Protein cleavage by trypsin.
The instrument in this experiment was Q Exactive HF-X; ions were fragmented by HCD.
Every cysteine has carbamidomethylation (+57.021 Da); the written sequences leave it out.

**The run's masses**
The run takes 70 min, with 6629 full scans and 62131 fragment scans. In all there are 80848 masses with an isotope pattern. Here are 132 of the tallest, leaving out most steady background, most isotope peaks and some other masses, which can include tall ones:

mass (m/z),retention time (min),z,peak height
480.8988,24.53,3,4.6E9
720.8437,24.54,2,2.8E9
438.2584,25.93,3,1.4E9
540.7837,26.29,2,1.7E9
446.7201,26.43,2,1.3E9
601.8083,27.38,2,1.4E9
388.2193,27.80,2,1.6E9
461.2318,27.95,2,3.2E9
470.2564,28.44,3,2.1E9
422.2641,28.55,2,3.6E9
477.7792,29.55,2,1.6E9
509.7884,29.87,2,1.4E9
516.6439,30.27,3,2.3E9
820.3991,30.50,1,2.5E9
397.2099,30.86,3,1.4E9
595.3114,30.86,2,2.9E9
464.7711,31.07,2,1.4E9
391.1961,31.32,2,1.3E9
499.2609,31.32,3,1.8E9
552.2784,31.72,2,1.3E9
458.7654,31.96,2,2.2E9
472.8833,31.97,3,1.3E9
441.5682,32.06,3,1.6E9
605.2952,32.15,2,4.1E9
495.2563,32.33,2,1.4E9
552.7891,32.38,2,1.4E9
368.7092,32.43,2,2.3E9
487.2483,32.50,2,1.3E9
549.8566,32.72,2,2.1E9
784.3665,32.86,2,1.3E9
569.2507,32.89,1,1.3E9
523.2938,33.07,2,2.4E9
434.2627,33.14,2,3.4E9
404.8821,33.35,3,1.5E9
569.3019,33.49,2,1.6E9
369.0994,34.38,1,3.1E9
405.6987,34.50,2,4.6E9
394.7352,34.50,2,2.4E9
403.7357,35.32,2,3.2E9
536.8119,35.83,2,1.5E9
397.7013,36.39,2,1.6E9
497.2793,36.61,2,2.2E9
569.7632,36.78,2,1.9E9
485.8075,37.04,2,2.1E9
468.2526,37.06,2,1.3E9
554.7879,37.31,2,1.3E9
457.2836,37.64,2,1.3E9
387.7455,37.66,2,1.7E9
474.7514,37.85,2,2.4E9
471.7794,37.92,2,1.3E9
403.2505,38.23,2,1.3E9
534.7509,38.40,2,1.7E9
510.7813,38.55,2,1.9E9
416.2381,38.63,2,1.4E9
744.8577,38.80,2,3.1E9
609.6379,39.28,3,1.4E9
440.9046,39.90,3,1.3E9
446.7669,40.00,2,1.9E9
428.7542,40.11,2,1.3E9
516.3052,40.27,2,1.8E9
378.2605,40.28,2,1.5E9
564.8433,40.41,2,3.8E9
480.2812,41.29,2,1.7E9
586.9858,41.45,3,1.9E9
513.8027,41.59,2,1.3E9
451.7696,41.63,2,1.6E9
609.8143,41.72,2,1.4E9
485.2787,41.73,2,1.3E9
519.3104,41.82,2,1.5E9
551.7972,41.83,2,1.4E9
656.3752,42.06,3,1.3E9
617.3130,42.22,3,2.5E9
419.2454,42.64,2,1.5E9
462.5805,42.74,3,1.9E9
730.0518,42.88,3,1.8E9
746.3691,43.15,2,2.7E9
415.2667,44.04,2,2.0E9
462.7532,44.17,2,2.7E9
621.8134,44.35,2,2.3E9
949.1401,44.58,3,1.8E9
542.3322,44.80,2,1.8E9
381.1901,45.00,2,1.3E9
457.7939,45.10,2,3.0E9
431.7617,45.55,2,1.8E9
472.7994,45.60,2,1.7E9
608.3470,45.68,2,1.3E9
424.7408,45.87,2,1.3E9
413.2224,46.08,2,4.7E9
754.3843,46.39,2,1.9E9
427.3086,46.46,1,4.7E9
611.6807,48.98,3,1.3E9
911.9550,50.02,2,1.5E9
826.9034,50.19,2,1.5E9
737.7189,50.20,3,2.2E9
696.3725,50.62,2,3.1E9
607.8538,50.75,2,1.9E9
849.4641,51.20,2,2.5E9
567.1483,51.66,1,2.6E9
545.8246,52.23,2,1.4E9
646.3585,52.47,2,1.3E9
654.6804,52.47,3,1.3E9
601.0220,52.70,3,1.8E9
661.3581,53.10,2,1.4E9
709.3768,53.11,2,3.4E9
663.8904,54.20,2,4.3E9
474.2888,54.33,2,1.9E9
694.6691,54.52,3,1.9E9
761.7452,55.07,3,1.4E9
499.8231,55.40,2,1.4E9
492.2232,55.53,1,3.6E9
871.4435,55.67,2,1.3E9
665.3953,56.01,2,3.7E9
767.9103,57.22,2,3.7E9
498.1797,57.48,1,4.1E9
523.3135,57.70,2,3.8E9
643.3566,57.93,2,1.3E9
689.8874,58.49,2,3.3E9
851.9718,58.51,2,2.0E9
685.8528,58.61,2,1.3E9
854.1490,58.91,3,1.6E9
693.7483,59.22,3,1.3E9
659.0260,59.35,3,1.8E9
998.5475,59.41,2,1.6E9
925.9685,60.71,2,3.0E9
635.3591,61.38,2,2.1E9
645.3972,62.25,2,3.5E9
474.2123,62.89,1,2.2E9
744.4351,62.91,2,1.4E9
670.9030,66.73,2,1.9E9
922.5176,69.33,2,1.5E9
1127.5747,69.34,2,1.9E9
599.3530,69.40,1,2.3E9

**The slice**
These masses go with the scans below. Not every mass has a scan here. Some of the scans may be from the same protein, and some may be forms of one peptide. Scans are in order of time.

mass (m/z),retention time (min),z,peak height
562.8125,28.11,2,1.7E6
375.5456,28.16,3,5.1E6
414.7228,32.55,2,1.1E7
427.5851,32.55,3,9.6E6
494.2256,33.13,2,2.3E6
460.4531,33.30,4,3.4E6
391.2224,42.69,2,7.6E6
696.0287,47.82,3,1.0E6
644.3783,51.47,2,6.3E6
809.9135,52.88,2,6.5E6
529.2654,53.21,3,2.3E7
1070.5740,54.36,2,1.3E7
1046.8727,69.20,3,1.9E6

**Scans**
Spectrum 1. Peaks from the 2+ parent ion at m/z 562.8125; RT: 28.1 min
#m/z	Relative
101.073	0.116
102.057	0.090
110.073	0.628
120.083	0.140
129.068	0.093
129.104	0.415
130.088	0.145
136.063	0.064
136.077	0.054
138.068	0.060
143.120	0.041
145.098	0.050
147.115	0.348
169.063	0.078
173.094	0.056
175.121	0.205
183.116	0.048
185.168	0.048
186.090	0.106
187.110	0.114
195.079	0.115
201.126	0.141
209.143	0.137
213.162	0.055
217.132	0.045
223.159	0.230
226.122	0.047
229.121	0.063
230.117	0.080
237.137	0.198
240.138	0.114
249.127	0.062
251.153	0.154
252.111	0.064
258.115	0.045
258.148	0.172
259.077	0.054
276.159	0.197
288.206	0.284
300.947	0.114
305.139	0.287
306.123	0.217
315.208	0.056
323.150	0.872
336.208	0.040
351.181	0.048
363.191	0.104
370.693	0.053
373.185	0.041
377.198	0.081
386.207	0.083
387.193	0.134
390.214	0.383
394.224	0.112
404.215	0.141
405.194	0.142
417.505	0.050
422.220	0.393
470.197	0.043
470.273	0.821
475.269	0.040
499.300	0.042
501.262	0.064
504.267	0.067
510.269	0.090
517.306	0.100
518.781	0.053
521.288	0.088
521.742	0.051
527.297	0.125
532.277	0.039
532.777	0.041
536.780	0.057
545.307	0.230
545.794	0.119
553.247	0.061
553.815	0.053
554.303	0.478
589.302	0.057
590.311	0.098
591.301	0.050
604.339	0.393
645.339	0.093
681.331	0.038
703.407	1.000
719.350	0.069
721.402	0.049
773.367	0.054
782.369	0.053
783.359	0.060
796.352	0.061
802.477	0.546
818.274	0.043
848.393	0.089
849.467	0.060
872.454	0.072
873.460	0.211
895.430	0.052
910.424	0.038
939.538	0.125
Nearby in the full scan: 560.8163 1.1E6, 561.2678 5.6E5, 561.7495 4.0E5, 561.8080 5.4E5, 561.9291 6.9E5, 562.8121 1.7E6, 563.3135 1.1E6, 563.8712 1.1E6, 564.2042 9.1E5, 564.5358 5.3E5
Fragment matches: 147.12 (y1) | 276.16 (y2) | 404.22 (y3) | 517.31 (y4) | 604.34 (y5) | 703.41 (y6) | 802.48 (y7) | 939.54 (y8) | 470.27 (y8^2) | 527.30 (y9^2) | 186.09 (b2) | 323.15 (b3) | 422.22 (b4) | 521.29 (b5) | 721.40 (b7) | 849.47 (b8) | 129.10 (y1-H2O) | 130.09 (y1-NH3) | 258.15 (y2-H2O) | 386.21 (y3-H2O) | 387.19 (y3-NH3) | 518.78 (y9-NH3^2) | 169.06 (b2-NH3) | 305.14 (b3-H2O) | 306.12 (b3-NH3) | 405.19 (b4-NH3) | 504.27 (b5-NH3) | 590.31 (b6-H2O) | 591.30 (b6-NH3) | 394.22 (a4) | 554.30 (precursor-NH3^2) | 183.12 (internal SL-H2O) | 187.11 (internal VS) | 201.13 (internal SL) | 209.14 (internal HV-CO) | 237.14 (internal HV) | 252.11 (internal NH) | 336.21 (internal HVV) | 351.18 (internal NHV) | 101.07 (imm(Q)) | 102.06 (imm(E)) | 110.07 (imm(H))
Candidate: ANHVVSLQEK
Certainty: 99%

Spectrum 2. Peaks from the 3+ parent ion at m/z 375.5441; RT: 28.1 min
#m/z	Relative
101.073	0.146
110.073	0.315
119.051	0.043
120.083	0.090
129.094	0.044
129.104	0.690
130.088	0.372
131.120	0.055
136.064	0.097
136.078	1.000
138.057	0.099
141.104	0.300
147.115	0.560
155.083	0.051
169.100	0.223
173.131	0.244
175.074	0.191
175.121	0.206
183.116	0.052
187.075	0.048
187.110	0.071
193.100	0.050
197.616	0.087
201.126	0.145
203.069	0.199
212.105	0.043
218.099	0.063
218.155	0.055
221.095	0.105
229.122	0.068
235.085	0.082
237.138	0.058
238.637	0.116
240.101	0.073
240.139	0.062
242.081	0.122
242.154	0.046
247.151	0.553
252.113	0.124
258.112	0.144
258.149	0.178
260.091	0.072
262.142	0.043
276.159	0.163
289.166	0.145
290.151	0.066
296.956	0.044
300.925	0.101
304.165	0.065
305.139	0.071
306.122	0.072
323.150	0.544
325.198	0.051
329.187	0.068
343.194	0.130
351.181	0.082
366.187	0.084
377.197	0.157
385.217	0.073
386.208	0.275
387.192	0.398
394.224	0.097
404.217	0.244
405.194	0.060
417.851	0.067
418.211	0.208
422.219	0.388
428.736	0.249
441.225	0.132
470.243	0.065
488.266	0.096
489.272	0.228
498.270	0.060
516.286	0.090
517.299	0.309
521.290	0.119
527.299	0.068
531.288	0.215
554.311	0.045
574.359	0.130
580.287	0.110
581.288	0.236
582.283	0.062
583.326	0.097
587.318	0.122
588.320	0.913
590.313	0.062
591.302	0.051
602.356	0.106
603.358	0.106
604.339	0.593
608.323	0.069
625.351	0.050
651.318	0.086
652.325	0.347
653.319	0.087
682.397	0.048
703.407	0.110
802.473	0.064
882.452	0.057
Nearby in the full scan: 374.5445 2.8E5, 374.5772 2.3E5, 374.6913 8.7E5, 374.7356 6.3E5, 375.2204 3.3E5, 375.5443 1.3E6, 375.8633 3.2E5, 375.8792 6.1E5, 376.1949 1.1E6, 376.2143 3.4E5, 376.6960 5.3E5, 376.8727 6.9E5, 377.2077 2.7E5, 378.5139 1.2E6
Same neutral mass as scan 1, at another charge and at about the same time. Recurring here: that scan's b5, y1, y2, y3, y5, y6, y7 and y9^2.
Fragment matches: 147.12 (y1) | 276.16 (y2) | 404.22 (y3) | 604.34 (y5) | 703.41 (y6) | 802.47 (y7) | 527.30 (y9^2) | 323.15 (b3) | 422.22 (b4) | 521.29 (b5) | 608.32 (b6) | 129.10 (y1-H2O) | 130.09 (y1-NH3) | 258.15 (y2-H2O) | 386.21 (y3-H2O) | 387.19 (y3-NH3) | 305.14 (b3-H2O) | 306.12 (b3-NH3) | 405.19 (b4-NH3) | 590.31 (b6-H2O) | 591.30 (b6-NH3) | 394.22 (a4) | 329.19 (internal SLQ) | 351.18 (internal NHV) | 101.07 (imm(Q)) | 110.07 (imm(H))
Candidate: ANHVVSLQEK
Certainty: 99%

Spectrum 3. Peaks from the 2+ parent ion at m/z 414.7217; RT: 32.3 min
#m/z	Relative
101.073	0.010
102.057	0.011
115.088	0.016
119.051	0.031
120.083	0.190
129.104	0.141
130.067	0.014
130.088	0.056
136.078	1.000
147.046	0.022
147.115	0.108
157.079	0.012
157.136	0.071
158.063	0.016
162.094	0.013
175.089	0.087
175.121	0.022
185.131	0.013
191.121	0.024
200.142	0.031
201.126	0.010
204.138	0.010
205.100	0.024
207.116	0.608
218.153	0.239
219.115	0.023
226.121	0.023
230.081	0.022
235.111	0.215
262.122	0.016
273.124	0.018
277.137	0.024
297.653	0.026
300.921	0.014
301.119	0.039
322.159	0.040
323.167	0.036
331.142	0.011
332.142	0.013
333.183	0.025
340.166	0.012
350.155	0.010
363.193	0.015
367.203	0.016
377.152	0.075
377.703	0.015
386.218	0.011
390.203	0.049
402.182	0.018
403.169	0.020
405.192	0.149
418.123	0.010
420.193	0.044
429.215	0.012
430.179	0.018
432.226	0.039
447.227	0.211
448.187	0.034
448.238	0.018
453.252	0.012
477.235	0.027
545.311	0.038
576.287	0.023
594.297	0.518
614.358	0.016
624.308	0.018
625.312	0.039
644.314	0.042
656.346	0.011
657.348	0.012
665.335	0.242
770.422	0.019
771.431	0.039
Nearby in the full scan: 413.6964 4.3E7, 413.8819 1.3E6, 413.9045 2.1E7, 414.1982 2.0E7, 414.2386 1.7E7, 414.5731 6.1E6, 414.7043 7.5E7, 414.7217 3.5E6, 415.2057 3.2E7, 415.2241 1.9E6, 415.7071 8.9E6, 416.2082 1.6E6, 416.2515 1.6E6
Fragment matches: 147.12 (y1) | 204.14 (y2) | 367.20 (y3) | 644.31 (y5) | 185.13 (b2) | 625.31 (b5) | 129.10 (y1-H2O) | 130.09 (y1-NH3) | 157.14 (a2) | 136.08 (imm(Y))
Candidate: AIYNYGK
Certainty: 85%
Alternative assignments: none of these (confidence 15%)
Probably mixed in: YAFGGDAK, charge 2, m/z 414.70; its peaks: 218.15 (y2) | 235.11 (b2) | 333.18 (y3) | 390.20 (y4) | 447.23 (y5) | 594.30 (y6) | 665.34 (y7)

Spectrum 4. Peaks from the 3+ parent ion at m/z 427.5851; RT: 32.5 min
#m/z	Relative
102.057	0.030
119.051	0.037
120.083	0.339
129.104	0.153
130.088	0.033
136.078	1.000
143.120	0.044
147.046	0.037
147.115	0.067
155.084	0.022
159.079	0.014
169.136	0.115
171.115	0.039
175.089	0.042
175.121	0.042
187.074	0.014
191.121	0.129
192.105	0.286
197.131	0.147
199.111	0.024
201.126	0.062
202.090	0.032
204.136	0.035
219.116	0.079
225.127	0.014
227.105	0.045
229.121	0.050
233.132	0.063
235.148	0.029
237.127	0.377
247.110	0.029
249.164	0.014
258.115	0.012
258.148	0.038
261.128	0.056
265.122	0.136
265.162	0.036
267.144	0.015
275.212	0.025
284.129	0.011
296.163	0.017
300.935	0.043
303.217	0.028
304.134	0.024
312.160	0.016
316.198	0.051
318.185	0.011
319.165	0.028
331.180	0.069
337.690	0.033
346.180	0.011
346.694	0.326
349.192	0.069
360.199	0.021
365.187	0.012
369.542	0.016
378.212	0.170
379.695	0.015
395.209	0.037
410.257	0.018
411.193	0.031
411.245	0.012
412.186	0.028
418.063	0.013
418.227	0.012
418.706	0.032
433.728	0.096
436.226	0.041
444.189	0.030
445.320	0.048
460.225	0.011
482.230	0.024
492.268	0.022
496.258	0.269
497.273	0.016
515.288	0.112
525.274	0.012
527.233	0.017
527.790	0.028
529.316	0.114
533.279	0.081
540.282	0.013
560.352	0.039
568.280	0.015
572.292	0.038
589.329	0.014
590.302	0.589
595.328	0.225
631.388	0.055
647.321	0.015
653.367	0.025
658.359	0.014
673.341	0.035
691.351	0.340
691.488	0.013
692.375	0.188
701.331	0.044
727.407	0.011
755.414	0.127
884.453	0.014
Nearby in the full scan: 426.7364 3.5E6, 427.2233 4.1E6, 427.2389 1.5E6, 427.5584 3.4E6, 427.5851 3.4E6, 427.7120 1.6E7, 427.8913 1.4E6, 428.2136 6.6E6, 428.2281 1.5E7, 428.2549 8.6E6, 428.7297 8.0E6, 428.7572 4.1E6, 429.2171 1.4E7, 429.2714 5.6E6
Fragment matches: 147.12 (y1) | 204.14 (y2) | 319.17 (y3) | 418.23 (y4) | 515.29 (y5) | 258.15 (y5^2) | 653.37 (b6) | 129.10 (y1-H2O) | 130.09 (y1-NH3) | 497.27 (y5-H2O) | 318.19 (b6-H2O^2) | 102.06 (imm(E))
Candidate: IKPGEQIPVDGK
Certainty: 90%

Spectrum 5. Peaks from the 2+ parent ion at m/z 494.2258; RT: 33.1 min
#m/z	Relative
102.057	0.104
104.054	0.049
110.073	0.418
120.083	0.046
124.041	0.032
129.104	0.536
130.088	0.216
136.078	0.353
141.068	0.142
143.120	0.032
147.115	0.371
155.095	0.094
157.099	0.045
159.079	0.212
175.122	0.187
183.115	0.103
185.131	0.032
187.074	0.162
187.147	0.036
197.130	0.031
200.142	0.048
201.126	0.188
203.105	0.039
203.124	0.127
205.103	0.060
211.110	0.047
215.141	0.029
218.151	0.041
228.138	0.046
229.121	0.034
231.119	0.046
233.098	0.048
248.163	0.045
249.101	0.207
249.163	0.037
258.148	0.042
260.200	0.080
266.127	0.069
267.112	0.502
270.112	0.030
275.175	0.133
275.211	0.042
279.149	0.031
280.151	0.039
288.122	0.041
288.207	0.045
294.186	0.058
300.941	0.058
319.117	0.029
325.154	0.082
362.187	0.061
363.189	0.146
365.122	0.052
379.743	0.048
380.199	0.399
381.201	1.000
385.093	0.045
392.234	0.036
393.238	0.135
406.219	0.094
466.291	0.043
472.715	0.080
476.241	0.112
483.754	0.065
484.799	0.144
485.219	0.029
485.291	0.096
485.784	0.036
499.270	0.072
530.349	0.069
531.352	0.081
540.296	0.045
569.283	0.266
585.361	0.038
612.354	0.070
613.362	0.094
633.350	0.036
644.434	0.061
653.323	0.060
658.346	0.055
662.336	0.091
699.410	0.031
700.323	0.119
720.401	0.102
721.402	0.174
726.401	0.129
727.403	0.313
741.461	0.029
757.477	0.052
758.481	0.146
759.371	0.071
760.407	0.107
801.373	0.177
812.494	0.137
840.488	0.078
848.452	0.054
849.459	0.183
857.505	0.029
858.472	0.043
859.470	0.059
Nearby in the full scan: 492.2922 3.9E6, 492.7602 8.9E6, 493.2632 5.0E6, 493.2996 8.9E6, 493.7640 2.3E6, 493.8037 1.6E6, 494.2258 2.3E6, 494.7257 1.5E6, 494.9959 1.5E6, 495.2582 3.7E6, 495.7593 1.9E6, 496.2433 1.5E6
Fragment matches: 147.12 (y1) | 218.15 (y2) | 275.18 (y3) | 406.22 (y4) | 569.28 (y5) | 700.32 (y6) | 801.37 (y7) | 187.07 (b2) | 288.12 (b3) | 129.10 (y1-H2O) | 130.09 (y1-NH3) | 200.14 (y2-H2O) | 201.13 (y2-NH3) | 258.15 (y3-NH3) | 270.11 (b3-H2O) | 159.08 (a2) | 485.22 (precursor-H2O^2) | 102.06 (imm(E)) | 104.05 (imm(M)) | 136.08 (imm(Y))
Candidate: GETMYMGAK
Certainty: 99%

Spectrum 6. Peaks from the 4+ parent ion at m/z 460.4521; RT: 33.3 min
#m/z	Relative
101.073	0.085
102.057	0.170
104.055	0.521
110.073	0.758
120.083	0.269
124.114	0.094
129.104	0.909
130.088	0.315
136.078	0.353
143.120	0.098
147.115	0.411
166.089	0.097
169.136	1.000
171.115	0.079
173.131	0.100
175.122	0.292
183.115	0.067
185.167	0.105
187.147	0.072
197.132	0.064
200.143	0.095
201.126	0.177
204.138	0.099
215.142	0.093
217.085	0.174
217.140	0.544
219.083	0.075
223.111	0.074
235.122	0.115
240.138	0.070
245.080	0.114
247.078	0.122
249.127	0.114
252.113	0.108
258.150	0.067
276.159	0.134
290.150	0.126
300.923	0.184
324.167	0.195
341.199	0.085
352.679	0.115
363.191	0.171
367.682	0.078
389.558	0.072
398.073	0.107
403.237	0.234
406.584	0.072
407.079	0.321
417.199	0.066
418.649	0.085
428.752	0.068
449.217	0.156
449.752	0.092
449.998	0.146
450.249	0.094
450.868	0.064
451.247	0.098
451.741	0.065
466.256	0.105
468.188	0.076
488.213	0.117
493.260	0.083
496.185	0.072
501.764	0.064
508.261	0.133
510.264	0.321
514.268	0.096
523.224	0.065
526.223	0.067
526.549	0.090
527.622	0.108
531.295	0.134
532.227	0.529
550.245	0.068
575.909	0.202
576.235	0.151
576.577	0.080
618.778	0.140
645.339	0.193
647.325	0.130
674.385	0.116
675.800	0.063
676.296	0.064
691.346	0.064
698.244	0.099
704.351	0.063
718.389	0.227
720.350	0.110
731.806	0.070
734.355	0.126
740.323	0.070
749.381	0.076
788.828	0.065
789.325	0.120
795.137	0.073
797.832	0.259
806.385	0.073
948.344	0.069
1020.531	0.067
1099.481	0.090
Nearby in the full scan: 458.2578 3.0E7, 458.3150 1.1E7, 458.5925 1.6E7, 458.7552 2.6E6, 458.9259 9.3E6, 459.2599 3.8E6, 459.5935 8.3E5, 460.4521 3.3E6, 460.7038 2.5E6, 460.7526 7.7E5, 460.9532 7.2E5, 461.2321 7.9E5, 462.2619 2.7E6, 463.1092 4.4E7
Fragment matches: 147.12 (y1) | 276.16 (y2) | 363.19 (y3) | 510.26 (y4) | 647.33 (y5) | 324.17 (y5^2) | 734.36 (y6) | 367.68 (y6^2) | 449.22 (y7^2) | 1099.48 (y9) | 550.25 (y9^2) | 618.78 (y10^2) | 675.80 (y11^2) | 450.87 (y11^3) | 740.32 (y12^2) | 797.83 (y13^2) | 532.23 (y13^3) | 575.91 (y14^3) | 129.10 (y1-H2O) | 130.09 (y1-NH3) | 258.15 (y2-H2O) | 731.81 (y12-NH3^2) | 788.83 (y13-H2O^2) | 789.33 (y13-NH3^2) | 217.14 (a2) | 468.19 (internal ENHS) | 496.19 (internal DENH) | 102.06 (imm(E)) | 104.06 (imm(M)) | 110.07 (imm(H)) | 120.08 (imm(F)) | 136.08 (imm(Y)) | 676.30 (y11^2 isotope)
Candidate: LMDENHSDYSHFSEK
Certainty: 99%

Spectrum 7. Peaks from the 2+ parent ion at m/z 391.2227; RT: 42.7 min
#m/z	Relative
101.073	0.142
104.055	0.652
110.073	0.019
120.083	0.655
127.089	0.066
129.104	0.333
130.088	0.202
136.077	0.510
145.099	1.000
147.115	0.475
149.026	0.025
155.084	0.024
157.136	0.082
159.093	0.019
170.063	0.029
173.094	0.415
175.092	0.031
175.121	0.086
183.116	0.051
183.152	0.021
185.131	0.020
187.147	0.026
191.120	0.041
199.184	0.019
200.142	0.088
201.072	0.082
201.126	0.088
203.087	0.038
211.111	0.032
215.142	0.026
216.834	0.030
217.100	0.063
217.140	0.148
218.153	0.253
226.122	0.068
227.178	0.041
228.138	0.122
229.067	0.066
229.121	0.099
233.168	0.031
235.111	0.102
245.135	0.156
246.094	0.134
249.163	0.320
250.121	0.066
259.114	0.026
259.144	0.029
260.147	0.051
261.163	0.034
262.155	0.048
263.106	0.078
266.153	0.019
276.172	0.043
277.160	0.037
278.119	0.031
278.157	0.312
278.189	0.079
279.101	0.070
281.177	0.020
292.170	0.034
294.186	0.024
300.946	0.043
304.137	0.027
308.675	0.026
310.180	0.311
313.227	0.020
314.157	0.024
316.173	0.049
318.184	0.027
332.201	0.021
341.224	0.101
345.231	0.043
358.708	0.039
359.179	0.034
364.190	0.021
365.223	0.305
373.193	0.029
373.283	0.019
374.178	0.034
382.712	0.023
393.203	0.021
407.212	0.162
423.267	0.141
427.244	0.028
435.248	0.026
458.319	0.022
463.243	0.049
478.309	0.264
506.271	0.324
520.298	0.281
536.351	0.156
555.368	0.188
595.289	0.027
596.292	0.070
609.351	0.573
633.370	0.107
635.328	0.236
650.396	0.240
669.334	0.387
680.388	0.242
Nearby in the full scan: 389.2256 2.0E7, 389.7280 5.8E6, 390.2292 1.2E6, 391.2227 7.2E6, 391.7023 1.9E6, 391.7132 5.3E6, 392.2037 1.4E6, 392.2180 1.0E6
Fragment matches: 147.12 (y1) | 218.15 (y2) | 365.22 (y3) | 478.31 (y4) | 609.35 (y5) | 680.39 (y6) | 173.09 (b2) | 304.14 (b3) | 635.33 (b6) | 129.10 (y1-H2O) | 130.09 (y1-NH3) | 200.14 (y2-H2O) | 201.13 (y2-NH3) | 155.08 (b2-H2O) | 145.10 (a2) | 382.71 (precursor-NH3^2) | 175.09 (internal AM-CO) | 203.09 (internal AM) | 217.14 (internal ML-CO) | 233.17 (internal LF-CO) | 245.14 (internal ML) | 261.16 (internal LF) | 316.17 (internal AML) | 332.20 (internal LFA) | 463.24 (internal AMLF) | 104.06 (imm(M)) | 120.08 (imm(F))
Candidate: TAMLFAK
Certainty: 99%

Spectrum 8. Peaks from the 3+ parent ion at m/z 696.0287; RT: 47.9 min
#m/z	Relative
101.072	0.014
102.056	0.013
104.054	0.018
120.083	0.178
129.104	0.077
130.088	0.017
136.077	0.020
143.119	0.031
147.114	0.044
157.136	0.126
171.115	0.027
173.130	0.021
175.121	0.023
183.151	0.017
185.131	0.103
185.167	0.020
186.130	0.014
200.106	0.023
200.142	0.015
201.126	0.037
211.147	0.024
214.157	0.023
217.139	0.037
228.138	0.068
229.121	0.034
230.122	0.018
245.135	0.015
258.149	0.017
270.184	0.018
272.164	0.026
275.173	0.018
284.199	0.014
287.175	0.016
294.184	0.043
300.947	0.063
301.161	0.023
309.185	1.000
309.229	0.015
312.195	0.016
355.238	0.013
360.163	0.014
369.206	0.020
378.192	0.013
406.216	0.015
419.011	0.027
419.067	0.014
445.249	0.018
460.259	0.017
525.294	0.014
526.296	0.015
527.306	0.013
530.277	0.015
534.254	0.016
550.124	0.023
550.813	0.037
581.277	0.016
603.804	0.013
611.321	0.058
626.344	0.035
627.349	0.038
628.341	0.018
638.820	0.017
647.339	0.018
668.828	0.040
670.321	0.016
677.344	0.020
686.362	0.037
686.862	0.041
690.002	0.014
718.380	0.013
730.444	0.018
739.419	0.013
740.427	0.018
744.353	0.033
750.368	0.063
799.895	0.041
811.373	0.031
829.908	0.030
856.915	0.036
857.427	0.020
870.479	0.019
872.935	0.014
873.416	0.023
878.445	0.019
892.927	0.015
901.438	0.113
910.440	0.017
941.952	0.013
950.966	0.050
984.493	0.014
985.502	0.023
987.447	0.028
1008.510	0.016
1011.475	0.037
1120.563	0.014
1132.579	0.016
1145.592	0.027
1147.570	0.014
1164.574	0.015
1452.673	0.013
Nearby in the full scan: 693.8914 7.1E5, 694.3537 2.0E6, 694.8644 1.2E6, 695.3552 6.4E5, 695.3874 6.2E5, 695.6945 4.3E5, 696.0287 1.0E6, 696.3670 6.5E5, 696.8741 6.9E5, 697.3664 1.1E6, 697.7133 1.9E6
Fragment matches: 147.11 (y1) | 275.17 (y3) | 406.22 (y4) | 987.45 (y9) | 744.35 (y14^2) | 872.94 (y17^2) | 901.44 (y18^2) | 950.97 (y19^2) | 185.13 (b2) | 284.20 (b3) | 129.10 (y1-H2O) | 130.09 (y1-NH3) | 200.14 (y2-H2O) | 201.13 (y2-NH3) | 258.15 (y3-NH3) | 892.93 (y18-NH3^2) | 941.95 (y19-H2O^2) | 750.37 (b16-NH3^2) | 157.14 (a2) | 690.00 (precursor-NH3^3) | 270.18 (internal LVG) | 102.06 (imm(E)) | 104.05 (imm(M)) | 136.08 (imm(Y))
Candidate: ALVGSGISGDIKGETMYMGAK with an M+1 precursor
Certainty: 90%

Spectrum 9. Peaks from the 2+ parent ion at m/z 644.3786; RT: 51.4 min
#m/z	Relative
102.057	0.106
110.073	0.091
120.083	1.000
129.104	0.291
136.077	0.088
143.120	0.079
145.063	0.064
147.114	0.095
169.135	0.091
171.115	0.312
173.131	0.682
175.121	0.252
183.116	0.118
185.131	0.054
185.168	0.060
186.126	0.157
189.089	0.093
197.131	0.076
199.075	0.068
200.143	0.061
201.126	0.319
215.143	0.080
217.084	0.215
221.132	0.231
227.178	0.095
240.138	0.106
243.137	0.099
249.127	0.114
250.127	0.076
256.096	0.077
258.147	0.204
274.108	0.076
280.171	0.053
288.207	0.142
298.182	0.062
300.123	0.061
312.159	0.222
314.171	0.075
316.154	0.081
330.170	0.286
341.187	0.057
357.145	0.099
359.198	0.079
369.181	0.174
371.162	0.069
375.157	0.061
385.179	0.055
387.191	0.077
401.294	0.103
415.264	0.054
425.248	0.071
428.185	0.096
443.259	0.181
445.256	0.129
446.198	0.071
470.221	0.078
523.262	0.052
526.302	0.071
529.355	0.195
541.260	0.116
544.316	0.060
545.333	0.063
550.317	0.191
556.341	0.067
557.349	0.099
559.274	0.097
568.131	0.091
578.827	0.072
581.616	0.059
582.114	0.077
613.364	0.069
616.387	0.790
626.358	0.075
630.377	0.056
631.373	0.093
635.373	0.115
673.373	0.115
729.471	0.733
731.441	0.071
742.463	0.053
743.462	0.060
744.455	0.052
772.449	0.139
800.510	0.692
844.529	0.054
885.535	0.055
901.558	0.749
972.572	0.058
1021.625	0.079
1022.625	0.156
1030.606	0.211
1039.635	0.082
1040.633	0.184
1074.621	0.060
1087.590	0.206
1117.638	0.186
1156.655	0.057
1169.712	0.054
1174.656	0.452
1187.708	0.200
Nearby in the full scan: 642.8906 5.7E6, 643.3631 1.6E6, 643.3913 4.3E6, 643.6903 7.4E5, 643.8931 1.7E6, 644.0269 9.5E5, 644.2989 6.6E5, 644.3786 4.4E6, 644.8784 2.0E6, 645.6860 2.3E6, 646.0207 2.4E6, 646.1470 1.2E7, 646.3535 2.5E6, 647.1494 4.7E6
Fragment matches: 175.12 (y1) | 288.21 (y2) | 401.29 (y3) | 529.36 (y4) | 616.39 (y5) | 729.47 (y6) | 800.51 (y7) | 901.56 (y8) | 1030.61 (y9) | 1117.64 (y10) | 1174.66 (y11) | 171.12 (b2) | 258.15 (b3) | 387.19 (b4) | 559.27 (b6) | 550.32 (y10-H2O^2) | 1156.66 (y11-H2O) | 578.83 (y11-H2O^2) | 240.14 (b3-H2O) | 369.18 (b4-H2O) | 143.12 (a2) | 359.20 (a4) | 635.37 (precursor-H2O^2) | 145.06 (internal GS) | 185.13 (internal AL) | 189.09 (internal SE-CO) | 199.08 (internal SE-H2O) | 217.08 (internal SE) | 227.18 (internal II) | 256.10 (internal GSE-H2O) | 274.11 (internal GSE) | 375.16 (internal GSET) | 102.06 (imm(E))
Candidate: IGSETALSQIIR
Certainty: 99%
Probably mixed in: SIDSIVFHIEK, charge 2, m/z 644.36; its peaks: 147.11 (y1) | 201.13 (b2) | 316.15 (b3) | 526.30 (y4) | 673.37 (y5) | 772.45 (y6) | 885.54 (y7) | 1087.59 (y9)

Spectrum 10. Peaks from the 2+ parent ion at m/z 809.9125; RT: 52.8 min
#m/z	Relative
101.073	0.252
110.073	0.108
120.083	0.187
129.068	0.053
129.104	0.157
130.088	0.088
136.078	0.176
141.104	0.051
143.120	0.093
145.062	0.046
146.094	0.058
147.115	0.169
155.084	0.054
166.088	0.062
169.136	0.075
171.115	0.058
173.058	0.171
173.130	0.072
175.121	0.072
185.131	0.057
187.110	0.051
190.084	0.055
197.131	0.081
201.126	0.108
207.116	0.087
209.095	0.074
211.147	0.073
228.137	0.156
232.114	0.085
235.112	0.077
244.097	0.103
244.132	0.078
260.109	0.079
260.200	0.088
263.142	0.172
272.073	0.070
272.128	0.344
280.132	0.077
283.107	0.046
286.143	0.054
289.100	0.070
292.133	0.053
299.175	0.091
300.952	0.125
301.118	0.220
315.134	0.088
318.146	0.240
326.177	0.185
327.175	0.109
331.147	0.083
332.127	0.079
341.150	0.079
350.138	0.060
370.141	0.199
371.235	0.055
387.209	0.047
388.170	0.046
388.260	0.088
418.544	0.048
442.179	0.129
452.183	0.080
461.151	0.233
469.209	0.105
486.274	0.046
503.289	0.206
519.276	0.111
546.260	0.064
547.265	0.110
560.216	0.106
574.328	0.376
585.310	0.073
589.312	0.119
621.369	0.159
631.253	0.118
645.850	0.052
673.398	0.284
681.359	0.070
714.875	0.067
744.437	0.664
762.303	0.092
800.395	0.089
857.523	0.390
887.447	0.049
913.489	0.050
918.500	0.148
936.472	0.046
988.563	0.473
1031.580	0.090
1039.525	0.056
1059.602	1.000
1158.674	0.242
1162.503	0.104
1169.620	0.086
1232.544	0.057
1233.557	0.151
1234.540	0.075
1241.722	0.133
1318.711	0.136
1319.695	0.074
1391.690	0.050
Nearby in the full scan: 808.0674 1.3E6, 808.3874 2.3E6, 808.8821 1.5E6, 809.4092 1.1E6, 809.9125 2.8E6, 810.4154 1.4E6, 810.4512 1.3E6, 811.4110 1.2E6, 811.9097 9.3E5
Fragment matches: 147.12 (y1) | 260.20 (y2) | 388.26 (y3) | 503.29 (y4) | 574.33 (y5) | 673.40 (y6) | 744.44 (y7) | 857.52 (y8) | 988.56 (y9) | 1059.60 (y10) | 1158.67 (y11) | 1318.71 (y12) | 173.06 (b2) | 301.12 (b3) | 461.15 (b4) | 560.22 (b5) | 631.25 (b6) | 762.30 (b7) | 129.10 (y1-H2O) | 130.09 (y1-NH3) | 371.24 (y3-NH3) | 486.27 (y9-NH3^2) | 714.88 (y13-H2O^2) | 283.11 (b3-H2O) | 145.06 (a2) | 143.12 (internal VA-CO) | 171.12 (internal VA) | 185.13 (internal IA) | 232.11 (internal CV-CO) | 244.10 (internal DQ) | 260.11 (internal CV) | 286.14 (internal VAD) | 289.10 (internal QC) | 315.13 (internal ADQ) | 331.15 (internal CVA) | 387.21 (internal AMIA) | 388.17 (internal QCV) | 101.07 (imm(Q))
Candidate: GDQCVAMIAVADQIK
Certainty: 99%

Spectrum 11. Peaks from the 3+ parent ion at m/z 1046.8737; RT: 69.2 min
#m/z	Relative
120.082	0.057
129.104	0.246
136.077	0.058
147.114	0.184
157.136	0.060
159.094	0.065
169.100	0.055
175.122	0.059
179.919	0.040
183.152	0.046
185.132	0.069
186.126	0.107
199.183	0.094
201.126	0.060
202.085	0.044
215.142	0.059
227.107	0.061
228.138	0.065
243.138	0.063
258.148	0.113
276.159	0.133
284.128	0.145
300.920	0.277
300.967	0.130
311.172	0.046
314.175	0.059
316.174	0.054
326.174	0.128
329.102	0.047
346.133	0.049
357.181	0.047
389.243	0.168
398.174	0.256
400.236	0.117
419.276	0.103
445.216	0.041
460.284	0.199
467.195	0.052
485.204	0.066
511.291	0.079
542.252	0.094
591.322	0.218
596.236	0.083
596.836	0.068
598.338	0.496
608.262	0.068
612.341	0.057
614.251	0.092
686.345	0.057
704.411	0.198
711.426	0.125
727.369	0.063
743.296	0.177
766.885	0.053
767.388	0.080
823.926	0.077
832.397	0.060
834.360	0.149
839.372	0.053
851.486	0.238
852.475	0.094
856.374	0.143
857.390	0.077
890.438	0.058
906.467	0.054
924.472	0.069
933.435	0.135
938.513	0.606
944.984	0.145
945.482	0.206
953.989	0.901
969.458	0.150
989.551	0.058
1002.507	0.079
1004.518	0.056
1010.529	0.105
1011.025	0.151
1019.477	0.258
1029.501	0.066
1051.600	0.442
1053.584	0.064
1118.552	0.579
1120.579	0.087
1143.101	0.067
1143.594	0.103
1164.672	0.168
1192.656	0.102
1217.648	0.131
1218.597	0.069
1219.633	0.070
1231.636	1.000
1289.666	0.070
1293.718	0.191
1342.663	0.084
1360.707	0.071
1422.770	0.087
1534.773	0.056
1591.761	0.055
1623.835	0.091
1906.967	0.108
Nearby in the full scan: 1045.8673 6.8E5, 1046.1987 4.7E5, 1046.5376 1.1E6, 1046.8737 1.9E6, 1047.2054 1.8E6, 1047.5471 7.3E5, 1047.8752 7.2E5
Fragment matches: 147.11 (y1) | 276.16 (y2) | 389.24 (y3) | 460.28 (y4) | 591.32 (y5) | 704.41 (y6) | 851.49 (y7) | 938.51 (y8) | 1051.60 (y9) | 1164.67 (y10) | 1293.72 (y11) | 1422.77 (y12) | 1623.84 (y14) | 1906.97 (y17) | 953.99 (y17^2) | 1010.53 (y18^2) | 186.13 (b2) | 511.29 (b5) | 612.34 (b6) | 727.37 (b7) | 890.44 (b8) | 1019.48 (b9) | 1118.55 (b10) | 1231.64 (b11) | 129.10 (y1-H2O) | 258.15 (y2-H2O) | 944.98 (y17-H2O^2) | 945.48 (y17-NH3^2) | 169.10 (b2-NH3) | 157.14 (internal AL-CO) | 185.13 (internal AL) | 201.13 (internal VT) | 202.09 (internal NS) | 215.14 (internal EL-CO) | 227.11 (internal PE) | 243.14 (internal EL) | 284.13 (internal PGE) | 314.18 (internal ALE) | 316.17 (internal IMA) | 326.17 (internal PEV) | 398.17 (internal PGEN) | 445.22 (internal MALE) | 485.20 (internal PGENS) | 542.25 (internal PEVTD) | 614.25 (internal PGENSE) | 120.08 (imm(F)) | 136.08 (imm(Y)) | 1011.03 (y18^2 isotope)
Candidate: GKPEVTDYEVLPGENSEELLSFIMALEK with an M+1 precursor
Certainty: 99%

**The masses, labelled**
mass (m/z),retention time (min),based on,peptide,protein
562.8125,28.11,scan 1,ANHVVSLQEK,Copper-exporting P-type ATPase (A0AAW9K6Z7)
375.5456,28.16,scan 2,ANHVVSLQEK,Copper-exporting P-type ATPase (A0AAW9K6Z7)
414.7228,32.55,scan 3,AIYNYGK,Copper-exporting P-type ATPase (A0AAW9K6Z7)
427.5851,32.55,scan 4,IKPGEQIPVDGK,Copper-exporting P-type ATPase (A0AAW9K6Z7)
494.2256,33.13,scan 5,GETMYMGAK,Copper-exporting P-type ATPase (A0AAW9K6Z7)
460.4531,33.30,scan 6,LMDENHSDYSHFSEK,Copper-exporting P-type ATPase (A0AAW9K6Z7)
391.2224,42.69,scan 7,TAMLFAK,Copper-exporting P-type ATPase (A0AAW9K6Z7)
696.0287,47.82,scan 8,ALVGSGISGDIKGETMYMGAK with an M+1 precursor,Copper-exporting P-type ATPase (A0AAW9K6Z7)
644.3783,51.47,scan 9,IGSETALSQIIR,Copper-exporting P-type ATPase (A0AAW9K6Z7)
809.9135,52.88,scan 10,GDQCVAMIAVADQIK,Copper-exporting P-type ATPase (A0AAW9K6Z7)
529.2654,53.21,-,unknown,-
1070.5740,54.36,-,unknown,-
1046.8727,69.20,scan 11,GKPEVTDYEVLPGENSEELLSFIMALEK with an M+1 precursor,Copper-exporting P-type ATPase (A0AAW9K6Z7)

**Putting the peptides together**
- Scans 1, 2, 3, 4, 5, 6, 7, 8, 9, 10 and 11: 10 peptides of Copper-exporting P-type ATPase (RAK27_10975, A0AAW9K6Z7). These scans cover residues 259-270, 316-327, 439-466, 475-481, 496-516, 518-532, 542-563 and 615-624 of its 738 residues.